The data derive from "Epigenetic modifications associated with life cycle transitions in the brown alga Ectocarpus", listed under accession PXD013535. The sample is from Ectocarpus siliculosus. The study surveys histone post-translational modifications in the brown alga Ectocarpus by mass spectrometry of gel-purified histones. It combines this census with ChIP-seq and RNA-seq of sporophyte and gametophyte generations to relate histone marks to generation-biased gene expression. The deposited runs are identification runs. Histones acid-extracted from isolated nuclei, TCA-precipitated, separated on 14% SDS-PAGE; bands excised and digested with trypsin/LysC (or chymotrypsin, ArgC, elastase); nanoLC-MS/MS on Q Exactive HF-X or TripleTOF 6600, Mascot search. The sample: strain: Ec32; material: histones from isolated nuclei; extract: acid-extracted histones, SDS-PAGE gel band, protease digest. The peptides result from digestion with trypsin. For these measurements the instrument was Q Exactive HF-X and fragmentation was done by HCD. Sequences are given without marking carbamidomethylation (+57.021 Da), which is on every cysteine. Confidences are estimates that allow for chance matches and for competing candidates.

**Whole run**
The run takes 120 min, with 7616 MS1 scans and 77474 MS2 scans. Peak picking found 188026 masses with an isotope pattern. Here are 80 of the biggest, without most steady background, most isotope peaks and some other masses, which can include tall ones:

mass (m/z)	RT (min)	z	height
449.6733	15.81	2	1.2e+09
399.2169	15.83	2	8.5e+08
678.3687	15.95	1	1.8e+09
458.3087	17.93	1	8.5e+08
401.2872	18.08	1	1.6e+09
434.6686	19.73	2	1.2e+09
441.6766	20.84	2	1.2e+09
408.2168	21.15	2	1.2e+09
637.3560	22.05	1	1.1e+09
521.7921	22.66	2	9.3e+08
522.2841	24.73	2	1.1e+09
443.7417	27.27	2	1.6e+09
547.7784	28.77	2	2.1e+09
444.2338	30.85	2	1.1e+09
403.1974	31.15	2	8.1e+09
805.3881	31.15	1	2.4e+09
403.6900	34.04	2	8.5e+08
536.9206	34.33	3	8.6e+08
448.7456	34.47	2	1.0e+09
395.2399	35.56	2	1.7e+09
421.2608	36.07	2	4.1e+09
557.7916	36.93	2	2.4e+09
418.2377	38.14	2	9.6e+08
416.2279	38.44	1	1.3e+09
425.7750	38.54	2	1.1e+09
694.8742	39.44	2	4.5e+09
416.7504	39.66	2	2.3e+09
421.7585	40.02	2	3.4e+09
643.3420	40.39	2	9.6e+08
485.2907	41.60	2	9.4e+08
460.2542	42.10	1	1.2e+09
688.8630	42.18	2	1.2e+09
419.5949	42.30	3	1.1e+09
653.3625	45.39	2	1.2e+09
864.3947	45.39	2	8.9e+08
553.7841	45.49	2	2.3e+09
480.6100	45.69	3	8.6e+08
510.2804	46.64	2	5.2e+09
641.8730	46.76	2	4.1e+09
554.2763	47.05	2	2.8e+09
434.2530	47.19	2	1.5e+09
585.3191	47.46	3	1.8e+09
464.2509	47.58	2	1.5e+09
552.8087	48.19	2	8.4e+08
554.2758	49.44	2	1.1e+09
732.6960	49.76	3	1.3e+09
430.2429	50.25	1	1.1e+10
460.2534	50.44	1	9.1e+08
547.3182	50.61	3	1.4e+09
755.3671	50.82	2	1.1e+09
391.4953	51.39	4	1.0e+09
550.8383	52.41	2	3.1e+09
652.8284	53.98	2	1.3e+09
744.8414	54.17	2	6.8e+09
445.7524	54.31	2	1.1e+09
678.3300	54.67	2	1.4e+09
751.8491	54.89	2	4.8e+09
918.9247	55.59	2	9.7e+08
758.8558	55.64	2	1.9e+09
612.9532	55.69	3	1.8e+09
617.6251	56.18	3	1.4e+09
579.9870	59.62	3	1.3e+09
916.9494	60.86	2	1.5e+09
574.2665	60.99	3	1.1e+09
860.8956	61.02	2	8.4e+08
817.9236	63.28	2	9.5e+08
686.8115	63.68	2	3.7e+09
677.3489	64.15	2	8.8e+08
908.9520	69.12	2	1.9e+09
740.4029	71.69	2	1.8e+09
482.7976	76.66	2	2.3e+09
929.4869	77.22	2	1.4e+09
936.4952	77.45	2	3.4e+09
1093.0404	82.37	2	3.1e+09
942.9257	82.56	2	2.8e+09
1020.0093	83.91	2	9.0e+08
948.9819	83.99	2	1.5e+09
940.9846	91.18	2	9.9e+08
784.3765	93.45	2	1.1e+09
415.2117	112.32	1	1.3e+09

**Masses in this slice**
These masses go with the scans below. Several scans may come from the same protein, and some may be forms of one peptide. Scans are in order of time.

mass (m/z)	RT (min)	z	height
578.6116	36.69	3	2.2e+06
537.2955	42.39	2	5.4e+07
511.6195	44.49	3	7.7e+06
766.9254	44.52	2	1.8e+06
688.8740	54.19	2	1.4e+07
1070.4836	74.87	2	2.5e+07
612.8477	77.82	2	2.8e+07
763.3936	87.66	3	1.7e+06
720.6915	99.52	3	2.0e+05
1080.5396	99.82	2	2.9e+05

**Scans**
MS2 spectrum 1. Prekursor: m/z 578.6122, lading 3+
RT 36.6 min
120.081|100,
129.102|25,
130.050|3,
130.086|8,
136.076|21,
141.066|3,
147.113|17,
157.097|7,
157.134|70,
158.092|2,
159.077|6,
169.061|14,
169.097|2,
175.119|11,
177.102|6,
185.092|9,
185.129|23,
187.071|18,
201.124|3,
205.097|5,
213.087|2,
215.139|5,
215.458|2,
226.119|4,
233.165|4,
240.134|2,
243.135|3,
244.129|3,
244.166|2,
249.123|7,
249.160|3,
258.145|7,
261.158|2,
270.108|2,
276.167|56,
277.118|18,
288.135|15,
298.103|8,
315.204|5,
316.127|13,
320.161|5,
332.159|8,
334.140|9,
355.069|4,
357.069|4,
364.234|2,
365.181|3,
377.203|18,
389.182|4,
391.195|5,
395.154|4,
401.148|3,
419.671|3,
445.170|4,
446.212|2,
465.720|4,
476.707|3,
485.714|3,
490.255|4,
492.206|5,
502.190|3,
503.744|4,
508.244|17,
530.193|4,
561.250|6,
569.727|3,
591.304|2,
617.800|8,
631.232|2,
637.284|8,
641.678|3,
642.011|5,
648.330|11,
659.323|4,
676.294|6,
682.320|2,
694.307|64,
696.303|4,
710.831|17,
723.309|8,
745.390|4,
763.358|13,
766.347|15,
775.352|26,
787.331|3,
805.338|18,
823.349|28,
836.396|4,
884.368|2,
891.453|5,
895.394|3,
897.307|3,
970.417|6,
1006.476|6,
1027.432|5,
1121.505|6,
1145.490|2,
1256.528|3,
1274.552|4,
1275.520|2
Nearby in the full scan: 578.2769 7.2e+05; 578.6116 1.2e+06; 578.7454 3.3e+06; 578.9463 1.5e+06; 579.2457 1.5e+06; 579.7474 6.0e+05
Peptide candidates:
* LAEADEVDNM(ox)AVAIEK (low, 45%)
Marked peaks: 129.10 [y1-H2O]; 130.09 [y1-NH3]; 147.11 [y1]; 157.13 [a2]; 185.13 [b2]; 258.15 [y2-H2O]; 389.18 [int(M(ox)AVA)]; 503.74 [y9^2+]; 617.80 [y11^2+]; 710.83 [y13^2+]; 766.35 [y14-H2O^2+]; 775.35 [y14^2+]; 891.45 [y8]; 1006.48 [y9]; 1256.53 [b12-H2O]; 1274.55 [b12]
Probably co-isolated: EGFEGEMTEK, charge 2, m/z 578.75; its peaks: 187.07 [b2]; 334.14 [b3]; 377.20 [y3]; 508.24 [y4]; 637.28 [y5]; 694.31 [y6]; 823.35 [y7]; 970.42 [y8]; 1027.43 [y9]

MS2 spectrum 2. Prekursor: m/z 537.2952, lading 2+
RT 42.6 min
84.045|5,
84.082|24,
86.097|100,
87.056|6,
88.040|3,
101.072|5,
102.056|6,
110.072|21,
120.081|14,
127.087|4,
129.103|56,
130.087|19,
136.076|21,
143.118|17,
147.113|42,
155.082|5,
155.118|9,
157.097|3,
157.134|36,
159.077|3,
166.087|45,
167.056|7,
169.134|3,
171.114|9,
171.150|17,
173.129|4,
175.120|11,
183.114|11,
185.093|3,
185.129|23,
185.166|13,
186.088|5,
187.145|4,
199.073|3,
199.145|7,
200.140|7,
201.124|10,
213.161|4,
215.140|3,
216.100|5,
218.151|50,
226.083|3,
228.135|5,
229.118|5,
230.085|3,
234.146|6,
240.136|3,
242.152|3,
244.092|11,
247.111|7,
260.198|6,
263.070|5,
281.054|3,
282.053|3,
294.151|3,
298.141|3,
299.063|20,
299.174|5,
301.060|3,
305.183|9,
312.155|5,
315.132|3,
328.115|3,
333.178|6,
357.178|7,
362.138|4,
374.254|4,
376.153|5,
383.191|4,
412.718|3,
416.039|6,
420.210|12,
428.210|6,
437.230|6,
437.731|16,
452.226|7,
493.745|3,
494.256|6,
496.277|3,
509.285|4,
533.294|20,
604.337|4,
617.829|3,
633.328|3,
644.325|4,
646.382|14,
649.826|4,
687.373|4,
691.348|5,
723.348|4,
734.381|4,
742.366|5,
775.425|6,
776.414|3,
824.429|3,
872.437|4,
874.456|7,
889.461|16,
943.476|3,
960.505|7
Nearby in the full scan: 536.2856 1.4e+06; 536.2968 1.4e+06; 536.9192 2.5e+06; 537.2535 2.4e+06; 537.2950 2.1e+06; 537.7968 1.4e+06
Peptide candidates:
* LANEIIDASK (high, 99%)
Marked peaks: 84.05 [imm. E-H2O]; 84.08 [imm. K-NH3]; 86.10 [imm. L/I]; 87.06 [imm. N]; 88.04 [imm. D]; 102.06 [imm. E]; 129.10 [y1-H2O]; 130.09 [y1-NH3]; 147.11 [y1]; 157.13 [a2]; 185.13 [b2]; 234.15 [y2]; 299.17 [b3]; 305.18 [y3]; 315.13 [int(ANE)]; 357.18 [int(NEI)]; 420.21 [y4]; 533.29 [y5]; 646.38 [y6]; 775.43 [y7]; 872.44 [y8-NH3]; 889.46 [y8]; 943.48 [y9-NH3]; 960.51 [y9]

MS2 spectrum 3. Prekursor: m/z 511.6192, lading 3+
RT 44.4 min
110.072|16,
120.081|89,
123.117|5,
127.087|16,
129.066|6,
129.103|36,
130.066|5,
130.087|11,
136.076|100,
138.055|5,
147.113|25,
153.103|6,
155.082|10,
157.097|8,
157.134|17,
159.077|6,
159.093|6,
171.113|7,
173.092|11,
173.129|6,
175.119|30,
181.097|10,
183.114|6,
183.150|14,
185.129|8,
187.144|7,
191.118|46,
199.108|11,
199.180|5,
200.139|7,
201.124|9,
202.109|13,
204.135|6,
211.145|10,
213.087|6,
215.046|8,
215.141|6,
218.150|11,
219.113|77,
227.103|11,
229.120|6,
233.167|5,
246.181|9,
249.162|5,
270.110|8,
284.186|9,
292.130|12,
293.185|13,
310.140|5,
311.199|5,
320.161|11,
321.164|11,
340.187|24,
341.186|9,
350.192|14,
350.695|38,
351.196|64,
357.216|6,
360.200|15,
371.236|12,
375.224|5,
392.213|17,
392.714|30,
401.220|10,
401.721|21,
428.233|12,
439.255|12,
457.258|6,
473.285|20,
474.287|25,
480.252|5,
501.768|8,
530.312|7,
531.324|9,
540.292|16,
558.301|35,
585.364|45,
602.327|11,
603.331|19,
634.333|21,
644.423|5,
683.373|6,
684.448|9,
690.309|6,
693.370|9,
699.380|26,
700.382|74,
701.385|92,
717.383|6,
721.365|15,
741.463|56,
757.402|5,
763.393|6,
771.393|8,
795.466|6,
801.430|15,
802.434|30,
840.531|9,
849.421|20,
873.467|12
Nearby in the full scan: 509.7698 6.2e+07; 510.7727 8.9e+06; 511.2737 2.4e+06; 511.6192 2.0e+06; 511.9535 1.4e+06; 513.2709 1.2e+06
Peptide candidates:
* RVGGSTYQVPIEVK (high, 99%)
Marked peaks: 129.10 [y1-H2O]; 130.09 [y1-NH3]; 136.08 [imm. Y]; 147.11 [y1]; 246.18 [y2]; 293.19 [y5^2+]; 357.22 [y3-H2O]; 375.22 [y3]; 457.26 [b5]; 540.29 [b6-H2O]; 558.30 [b6]; 585.36 [y5]; 693.37 [a7]; 721.37 [b7]; 795.47 [y7-NH3]; 849.42 [b8]

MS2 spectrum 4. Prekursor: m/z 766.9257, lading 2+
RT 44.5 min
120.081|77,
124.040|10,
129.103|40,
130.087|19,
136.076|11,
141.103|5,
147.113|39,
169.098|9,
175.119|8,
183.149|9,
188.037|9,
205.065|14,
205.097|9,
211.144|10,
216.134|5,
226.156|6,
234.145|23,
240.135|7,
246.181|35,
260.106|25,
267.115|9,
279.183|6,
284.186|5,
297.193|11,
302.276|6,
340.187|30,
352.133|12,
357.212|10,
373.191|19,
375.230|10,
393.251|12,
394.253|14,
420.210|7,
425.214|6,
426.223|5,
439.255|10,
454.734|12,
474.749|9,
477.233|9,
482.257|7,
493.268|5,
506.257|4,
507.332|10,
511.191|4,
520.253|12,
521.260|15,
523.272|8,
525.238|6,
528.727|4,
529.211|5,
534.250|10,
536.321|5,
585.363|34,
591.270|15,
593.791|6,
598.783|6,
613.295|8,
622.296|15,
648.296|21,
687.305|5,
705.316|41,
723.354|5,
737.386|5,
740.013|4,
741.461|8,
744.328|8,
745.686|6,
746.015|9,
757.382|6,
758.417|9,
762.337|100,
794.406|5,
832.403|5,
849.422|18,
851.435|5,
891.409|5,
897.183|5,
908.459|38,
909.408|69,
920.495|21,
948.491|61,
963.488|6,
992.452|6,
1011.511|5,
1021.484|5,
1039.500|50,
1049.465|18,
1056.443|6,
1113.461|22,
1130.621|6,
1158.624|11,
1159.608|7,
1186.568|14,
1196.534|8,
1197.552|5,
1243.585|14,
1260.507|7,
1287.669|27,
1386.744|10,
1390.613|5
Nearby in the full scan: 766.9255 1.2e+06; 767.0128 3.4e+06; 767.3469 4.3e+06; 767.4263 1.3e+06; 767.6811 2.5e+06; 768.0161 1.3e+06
Same neutral mass as scan 3, in a different charge state and at about the same time. The peaks in common include that scan's b8, y1, y2 and y5.
Peptide candidates:
* RVGGSTYQVPIEVK (fairly high, 90%)
Marked peaks: 129.10 [y1-H2O]; 130.09 [y1-NH3]; 136.08 [imm. Y]; 147.11 [y1]; 246.18 [y2]; 340.19 [int(PIE)]; 357.21 [y3-H2O]; 425.21 [b8^2+]; 439.26 [int(VPIE)]; 474.75 [b9^2+]; 523.27 [b10^2+]; 585.36 [y5]; 758.42 [p-NH3^2+]; 832.40 [b8-NH3]; 849.42 [b8]; 920.50 [a9]; 948.49 [b9]; 1158.62 [b11]; 1287.67 [b12]; 1386.74 [b13]
Probably co-isolated: KPAPAASGGGGGMFGM(ox)FGGGGGGGESK, charge 3, m/z 767.01; its peaks: 226.16 [b2]; 234.15 [y2]; 297.19 [b3]; 420.21 [y4]; 477.23 [y5]; 534.25 [y6]; 536.32 [b6]; 591.27 [y7]; 648.30 [y8]; 705.32 [y9]; 762.34 [y10]; 851.44 [b11]; 908.46 [b12]; 909.41 [y11]; 1039.50 [b13]; 1056.44 [y12]; 1113.46 [y13]; 1186.57 [b14]; 1243.59 [b15]

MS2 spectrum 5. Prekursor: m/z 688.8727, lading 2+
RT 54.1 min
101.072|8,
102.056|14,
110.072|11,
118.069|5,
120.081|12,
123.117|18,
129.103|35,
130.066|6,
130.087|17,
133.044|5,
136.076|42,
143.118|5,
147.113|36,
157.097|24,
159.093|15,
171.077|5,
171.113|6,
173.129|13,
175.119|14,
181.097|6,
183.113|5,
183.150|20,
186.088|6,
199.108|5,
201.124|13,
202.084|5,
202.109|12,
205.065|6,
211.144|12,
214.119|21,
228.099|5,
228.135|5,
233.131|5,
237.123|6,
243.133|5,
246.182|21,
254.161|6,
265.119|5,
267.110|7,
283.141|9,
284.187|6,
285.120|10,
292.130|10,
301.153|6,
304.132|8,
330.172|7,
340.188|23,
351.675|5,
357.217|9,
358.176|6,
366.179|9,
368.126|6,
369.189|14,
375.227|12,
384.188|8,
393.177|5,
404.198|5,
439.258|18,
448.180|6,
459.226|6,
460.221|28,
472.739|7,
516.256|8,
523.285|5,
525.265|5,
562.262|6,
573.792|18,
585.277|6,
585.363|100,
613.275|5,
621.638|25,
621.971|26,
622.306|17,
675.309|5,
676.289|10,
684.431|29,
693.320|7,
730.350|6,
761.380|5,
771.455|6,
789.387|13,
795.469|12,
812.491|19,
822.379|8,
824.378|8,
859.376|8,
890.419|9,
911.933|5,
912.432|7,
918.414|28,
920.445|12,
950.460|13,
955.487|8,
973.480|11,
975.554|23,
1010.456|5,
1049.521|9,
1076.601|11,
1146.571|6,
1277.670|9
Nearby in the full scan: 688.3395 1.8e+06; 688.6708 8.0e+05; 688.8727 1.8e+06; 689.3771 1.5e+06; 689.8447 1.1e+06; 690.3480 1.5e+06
Compared with scan 3, the neutral mass is about 156.10 Da lighter. Recurring here: that scan's y1, y2, y3 and y5. Shifted by that mass: scan 3's b5 to 301.15 (b4 here), b8 to 693.32 (b7 here).
Peptide candidates:
* VGGSTYQVPIEVK (high, 99%)
Marked peaks: 101.07 [imm. Q]; 102.06 [imm. E]; 129.10 [a2]; 130.09 [y1-NH3]; 136.08 [imm. Y]; 147.11 [y1]; 157.10 [b2]; 202.08 [int(GGS)]; 214.12 [b3]; 246.18 [y2]; 283.14 [b4-H2O]; 301.15 [b4]; 340.19 [int(PIE)]; 357.22 [y3-H2O]; 375.23 [y3]; 384.19 [b5-H2O]; 393.18 [int(TYQ)]; 439.26 [int(VPIE)]; 585.36 [y5]; 675.31 [b7-H2O]; 676.29 [b7-NH3]; 684.43 [y6]; 693.32 [b7]; 795.47 [y7-NH3]; 812.49 [y7]; 975.55 [y8]; 1076.60 [y9]; 1277.67 [y12]
Probably co-isolated: M(ox)GYWDADYNVK, charge 2, m/z 689.29; its peaks: 205.07 [b2]; 368.13 [b3]; 523.29 [y4]; 824.38 [y7]; 1010.46 [y8]

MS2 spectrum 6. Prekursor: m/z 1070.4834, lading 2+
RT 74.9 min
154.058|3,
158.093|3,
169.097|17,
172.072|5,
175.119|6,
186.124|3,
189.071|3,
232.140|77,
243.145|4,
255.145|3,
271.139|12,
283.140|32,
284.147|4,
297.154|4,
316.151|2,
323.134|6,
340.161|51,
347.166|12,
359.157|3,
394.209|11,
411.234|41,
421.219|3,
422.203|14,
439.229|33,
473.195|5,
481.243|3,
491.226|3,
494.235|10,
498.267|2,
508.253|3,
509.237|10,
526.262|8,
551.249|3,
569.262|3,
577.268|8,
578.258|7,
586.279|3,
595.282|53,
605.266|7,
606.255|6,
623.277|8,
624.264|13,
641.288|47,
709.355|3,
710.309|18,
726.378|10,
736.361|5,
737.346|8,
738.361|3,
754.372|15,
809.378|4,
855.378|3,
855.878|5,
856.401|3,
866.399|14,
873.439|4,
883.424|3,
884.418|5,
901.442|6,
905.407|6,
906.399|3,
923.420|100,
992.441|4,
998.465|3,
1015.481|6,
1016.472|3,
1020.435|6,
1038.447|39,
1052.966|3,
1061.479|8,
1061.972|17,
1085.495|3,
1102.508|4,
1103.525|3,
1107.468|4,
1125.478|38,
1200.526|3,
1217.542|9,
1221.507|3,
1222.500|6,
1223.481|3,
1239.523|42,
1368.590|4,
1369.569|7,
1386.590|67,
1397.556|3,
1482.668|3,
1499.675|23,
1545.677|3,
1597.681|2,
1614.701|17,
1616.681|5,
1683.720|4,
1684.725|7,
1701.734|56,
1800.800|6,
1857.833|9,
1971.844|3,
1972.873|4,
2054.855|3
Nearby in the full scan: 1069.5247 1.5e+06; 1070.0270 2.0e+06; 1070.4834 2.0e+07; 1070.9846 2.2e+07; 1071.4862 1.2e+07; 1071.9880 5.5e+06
Peptide candidates: no reliable match

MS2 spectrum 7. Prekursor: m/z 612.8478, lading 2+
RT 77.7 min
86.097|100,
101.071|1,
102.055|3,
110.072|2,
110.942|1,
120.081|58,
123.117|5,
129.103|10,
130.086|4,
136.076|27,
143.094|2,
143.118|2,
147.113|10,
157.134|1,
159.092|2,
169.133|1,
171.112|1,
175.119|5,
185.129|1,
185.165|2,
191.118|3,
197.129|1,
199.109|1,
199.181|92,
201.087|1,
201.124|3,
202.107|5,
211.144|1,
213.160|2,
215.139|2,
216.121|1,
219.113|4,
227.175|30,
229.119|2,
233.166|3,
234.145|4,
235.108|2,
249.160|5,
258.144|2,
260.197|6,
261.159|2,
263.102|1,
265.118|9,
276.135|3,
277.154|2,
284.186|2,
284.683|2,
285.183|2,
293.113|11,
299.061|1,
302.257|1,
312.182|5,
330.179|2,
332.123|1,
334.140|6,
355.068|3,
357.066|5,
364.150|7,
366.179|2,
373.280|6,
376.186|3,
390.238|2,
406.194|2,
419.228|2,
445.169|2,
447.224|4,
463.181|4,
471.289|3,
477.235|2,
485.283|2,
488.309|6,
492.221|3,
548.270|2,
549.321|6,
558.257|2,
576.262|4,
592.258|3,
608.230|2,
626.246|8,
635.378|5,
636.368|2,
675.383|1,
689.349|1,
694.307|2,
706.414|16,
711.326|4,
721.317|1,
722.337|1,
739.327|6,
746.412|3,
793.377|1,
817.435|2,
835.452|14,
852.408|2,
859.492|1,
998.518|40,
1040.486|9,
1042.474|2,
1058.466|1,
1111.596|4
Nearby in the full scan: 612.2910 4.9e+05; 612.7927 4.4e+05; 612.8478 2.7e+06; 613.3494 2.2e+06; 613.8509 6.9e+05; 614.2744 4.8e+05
Peptide candidates:
* IIYEAFDIIK (high, 99%)
Marked peaks: 86.10 [imm. L/I]; 102.06 [imm. E]; 120.08 [imm. F]; 129.10 [y1-H2O]; 130.09 [y1-NH3]; 136.08 [imm. Y]; 147.11 [y1]; 191.12 [int(AF-CO)]; 199.18 [a2]; 201.09 [int(EA)]; 201.12 [int(DI-CO)]; 219.11 [int(AF)]; 227.18 [b2]; 229.12 [int(DI)]; 235.11 [int(FD-CO)]; 249.16 [int(IY-CO)]; 260.20 [y2]; 263.10 [int(FD)]; 265.12 [int(YE-CO)]; 277.15 [int(IY)]; 293.11 [int(YE)]; 334.14 [int(AFD)]; 364.15 [int(YEA)]; 373.28 [y3]; 376.19 [int(FDI)]; 390.24 [b3]; 406.19 [int(IYE)]; 447.22 [int(AFDI)]; 463.18 [int(EAFD)]; 477.24 [int(IYEA)]; 488.31 [y4]; 635.38 [y5]; 706.41 [y6]; 817.44 [y7-H2O]; 835.45 [y7]; 852.41 [b7]; 998.52 [y8]; 1111.60 [y9]

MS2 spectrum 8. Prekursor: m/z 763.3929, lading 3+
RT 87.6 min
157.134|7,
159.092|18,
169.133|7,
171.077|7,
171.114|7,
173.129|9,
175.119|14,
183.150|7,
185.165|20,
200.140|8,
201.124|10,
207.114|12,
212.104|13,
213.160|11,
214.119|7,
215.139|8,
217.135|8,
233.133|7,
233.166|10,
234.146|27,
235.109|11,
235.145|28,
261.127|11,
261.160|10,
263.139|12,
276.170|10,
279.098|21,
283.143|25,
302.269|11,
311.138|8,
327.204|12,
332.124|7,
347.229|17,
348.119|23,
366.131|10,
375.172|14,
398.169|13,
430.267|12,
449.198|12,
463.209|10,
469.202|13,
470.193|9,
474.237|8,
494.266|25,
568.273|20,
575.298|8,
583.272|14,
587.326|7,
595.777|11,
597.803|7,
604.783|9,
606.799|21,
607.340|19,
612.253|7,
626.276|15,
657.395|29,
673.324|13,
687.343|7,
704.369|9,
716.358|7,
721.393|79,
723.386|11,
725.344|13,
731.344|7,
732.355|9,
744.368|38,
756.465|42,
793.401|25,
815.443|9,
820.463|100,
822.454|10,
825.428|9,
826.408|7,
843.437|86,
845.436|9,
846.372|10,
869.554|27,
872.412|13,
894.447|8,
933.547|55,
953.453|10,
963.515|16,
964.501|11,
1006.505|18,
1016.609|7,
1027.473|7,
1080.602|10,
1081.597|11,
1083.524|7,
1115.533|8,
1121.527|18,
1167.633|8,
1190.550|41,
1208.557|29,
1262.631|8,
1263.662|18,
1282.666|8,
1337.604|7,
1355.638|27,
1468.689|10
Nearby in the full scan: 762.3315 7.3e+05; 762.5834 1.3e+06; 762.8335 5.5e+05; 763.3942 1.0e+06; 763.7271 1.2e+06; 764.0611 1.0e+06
Peptide candidates:
* KFPNADAVYDSFLVNLM(ox)ISK (high, 99%)
Marked peaks: 171.11 [int(AV)]; 173.13 [int(IS-CO)]; 185.17 [int(LV-CO)]; 201.12 [int(IS)]; 207.11 [int(SF-CO)]; 212.10 [int(PN)]; 213.16 [int(LV)]; 214.12 [int(VN)]; 233.13 [int(LM(ox)-CO)]; 233.17 [int(FL-CO)]; 234.15 [y2]; 235.11 [int(SF)]; 235.15 [int(VY-CO)]; 261.13 [int(LM(ox))]; 261.16 [int(FL)]; 263.14 [int(VY)]; 276.17 [b2]; 279.10 [int(YD)]; 327.20 [int(LVN)]; 347.23 [y3]; 348.12 [int(YDS-H2O)]; 366.13 [int(YDS)]; 375.17 [int(NLM(ox))]; 398.17 [int(PNAD)]; 430.27 [y4-CH4SO]; 469.20 [int(PNADA)]; 474.24 [int(VNLM(ox))]; 494.27 [y4]; 568.27 [int(PNADAV)]; 595.78 [b11-H2O^2+]; 604.78 [b11^2+]; 607.34 [y5]; 657.40 [y6-CH4SO]; 673.32 [b6]; 704.37 [y6-NH3]; 721.39 [y6]; 744.37 [b7]; 756.47 [y7-CH4SO]; 815.44 [a8]; 820.46 [y7]; 825.43 [b8-H2O]; 826.41 [b8-NH3]; 843.44 [b8]; 933.55 [y8]; 1006.51 [b9]; 1016.61 [y9-CH4SO]; 1080.60 [y9]; 1081.60 [y9 13C]; 1121.53 [b10]; 1167.63 [y10]; 1190.55 [b11-H2O]; 1208.56 [b11]; 1282.67 [y11]; 1337.60 [b12-H2O]; 1355.64 [b12]; 1468.69 [b13]

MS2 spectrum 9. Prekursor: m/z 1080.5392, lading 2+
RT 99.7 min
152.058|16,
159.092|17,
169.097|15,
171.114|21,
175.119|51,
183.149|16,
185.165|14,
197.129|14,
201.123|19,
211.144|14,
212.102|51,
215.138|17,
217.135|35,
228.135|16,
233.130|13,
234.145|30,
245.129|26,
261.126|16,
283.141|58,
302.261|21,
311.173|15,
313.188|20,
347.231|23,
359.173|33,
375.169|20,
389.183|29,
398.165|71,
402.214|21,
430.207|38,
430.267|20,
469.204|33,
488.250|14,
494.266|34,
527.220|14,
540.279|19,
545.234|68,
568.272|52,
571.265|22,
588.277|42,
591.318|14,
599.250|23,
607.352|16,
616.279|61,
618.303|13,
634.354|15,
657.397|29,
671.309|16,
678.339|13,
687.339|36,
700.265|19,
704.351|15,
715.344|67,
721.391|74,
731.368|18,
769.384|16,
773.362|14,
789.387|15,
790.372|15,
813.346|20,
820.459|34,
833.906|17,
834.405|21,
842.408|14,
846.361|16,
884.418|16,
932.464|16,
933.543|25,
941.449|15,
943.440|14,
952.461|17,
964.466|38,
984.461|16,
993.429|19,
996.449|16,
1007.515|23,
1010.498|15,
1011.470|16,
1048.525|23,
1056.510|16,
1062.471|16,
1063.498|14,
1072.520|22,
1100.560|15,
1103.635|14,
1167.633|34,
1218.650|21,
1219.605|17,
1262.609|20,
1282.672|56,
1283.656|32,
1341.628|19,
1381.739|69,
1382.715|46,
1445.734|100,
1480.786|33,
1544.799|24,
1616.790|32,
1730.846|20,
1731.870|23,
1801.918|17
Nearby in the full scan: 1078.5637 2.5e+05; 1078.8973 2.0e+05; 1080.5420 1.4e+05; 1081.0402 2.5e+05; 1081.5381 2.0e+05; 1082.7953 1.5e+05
Against scan 8, this peptide measures about 128.09 Da lighter. Recurring here: scan 8's y3, y4, y5, y6, y7, y8, y10 and y11. Shifted by that mass: that scan's b6 to 545.23 (b5 here), b7 to 616.28 (b6 here), b8 to 715.34 (b7 here), b10 to 993.43 (b9 here).
Peptide candidates:
* FPNADAVYDSFLVNLM(ox)ISK (high, 99%)
Marked peaks: 217.14 [a2]; 234.15 [y2]; 245.13 [b2]; 283.14 [int(PNA)]; 347.23 [y3]; 359.17 [b3]; 375.17 [int(NLM(ox))]; 398.17 [int(PNAD)]; 402.21 [a4]; 430.21 [b4]; 430.27 [y4-CH4SO]; 469.20 [int(PNADA)]; 488.25 [int(NLM(ox)I)]; 494.27 [y4]; 527.22 [b5-H2O]; 545.23 [b5]; 568.27 [int(PNADAV)]; 588.28 [a6]; 599.25 [b6-NH3]; 607.35 [y5]; 616.28 [b6]; 657.40 [y6-CH4SO]; 715.34 [b7]; 721.39 [y6]; 820.46 [y7]; 933.54 [y8]; 993.43 [b9]; 1062.47 [b10-H2O]; 1167.63 [y10]; 1282.67 [y11]; 1381.74 [y12-CH4SO]; 1445.73 [y12]; 1544.80 [y13]; 1730.85 [y15]; 1801.92 [y16]

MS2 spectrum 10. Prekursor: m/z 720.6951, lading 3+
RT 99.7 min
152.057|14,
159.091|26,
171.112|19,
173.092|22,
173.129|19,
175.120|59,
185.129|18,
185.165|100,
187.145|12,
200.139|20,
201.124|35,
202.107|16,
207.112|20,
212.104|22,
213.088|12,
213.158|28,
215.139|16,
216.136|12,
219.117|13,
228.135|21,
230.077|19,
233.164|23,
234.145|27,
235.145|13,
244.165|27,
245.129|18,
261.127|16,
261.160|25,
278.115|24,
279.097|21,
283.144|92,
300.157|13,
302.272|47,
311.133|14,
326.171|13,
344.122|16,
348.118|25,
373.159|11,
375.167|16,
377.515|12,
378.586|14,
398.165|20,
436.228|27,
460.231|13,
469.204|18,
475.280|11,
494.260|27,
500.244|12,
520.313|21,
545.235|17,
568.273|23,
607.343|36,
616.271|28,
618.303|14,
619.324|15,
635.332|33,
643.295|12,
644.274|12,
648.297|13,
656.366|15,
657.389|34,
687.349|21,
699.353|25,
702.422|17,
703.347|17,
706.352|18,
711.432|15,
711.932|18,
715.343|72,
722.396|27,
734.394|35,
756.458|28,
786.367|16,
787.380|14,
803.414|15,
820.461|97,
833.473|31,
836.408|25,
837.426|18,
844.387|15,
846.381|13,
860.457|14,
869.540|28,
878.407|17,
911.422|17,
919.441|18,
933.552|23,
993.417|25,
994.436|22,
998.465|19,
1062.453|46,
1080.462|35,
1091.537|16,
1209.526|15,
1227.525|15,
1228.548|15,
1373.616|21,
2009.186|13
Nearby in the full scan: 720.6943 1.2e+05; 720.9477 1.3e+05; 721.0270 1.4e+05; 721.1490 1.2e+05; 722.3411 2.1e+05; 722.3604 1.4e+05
Same neutral mass as scan 9, in a different charge state and at about the same time. The peaks in common include that scan's b6, b7, b9, y2, y4, y5, y7 and y8.
Peptide candidates:
* FPNADAVYDSFLVNLM(ox)ISK (high, 98%)
Marked peaks: 216.14 [y2-H2O]; 234.15 [y2]; 245.13 [b2]; 375.17 [int(NLM(ox))]; 398.17 [int(PNAD)]; 469.20 [int(PNADA)]; 494.26 [y4]; 545.24 [b5]; 568.27 [int(PNADAV)]; 607.34 [y5]; 616.27 [b6]; 657.39 [y6-CH4SO]; 687.35 [a7]; 715.34 [b7]; 756.46 [y7-CH4SO]; 820.46 [y7]; 869.54 [y8-CH4SO]; 878.41 [b8]; 933.55 [y8]; 993.42 [b9]; 1062.45 [b10-H2O]; 1080.46 [b10]; 1209.53 [b11-H2O]; 1227.53 [b11]

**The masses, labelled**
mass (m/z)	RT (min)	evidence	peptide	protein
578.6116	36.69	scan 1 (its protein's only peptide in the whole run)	LAEADEVDNM(ox)AVAIEK (only a guess)	Uncharacterized protein (D8LM25), if the peptide is right (rests on one peptide)
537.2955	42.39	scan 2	LANEIIDASK	rps7
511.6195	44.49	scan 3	RVGGSTYQVPIEVK	rps7
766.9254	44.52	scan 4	RVGGSTYQVPIEVK	rps7
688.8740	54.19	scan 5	VGGSTYQVPIEVK	rps7
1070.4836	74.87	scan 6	no label	-
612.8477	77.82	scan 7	IIYEAFDIIK	rps7
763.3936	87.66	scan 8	KFPNADAVYDSFLVNLM(ox)ISK	rps7
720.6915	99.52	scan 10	FPNADAVYDSFLVNLM(ox)ISK	rps7
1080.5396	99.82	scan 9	FPNADAVYDSFLVNLM(ox)ISK	rps7

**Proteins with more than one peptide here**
- Scans 2, 3, 4, 5, 7, 8, 9 and 10: 6 peptides of Ribosomal protein S7 (rps7, D1J726). These scans cover residues 10-29, 42-51, 79-92 and 120-129 of its 156 residues.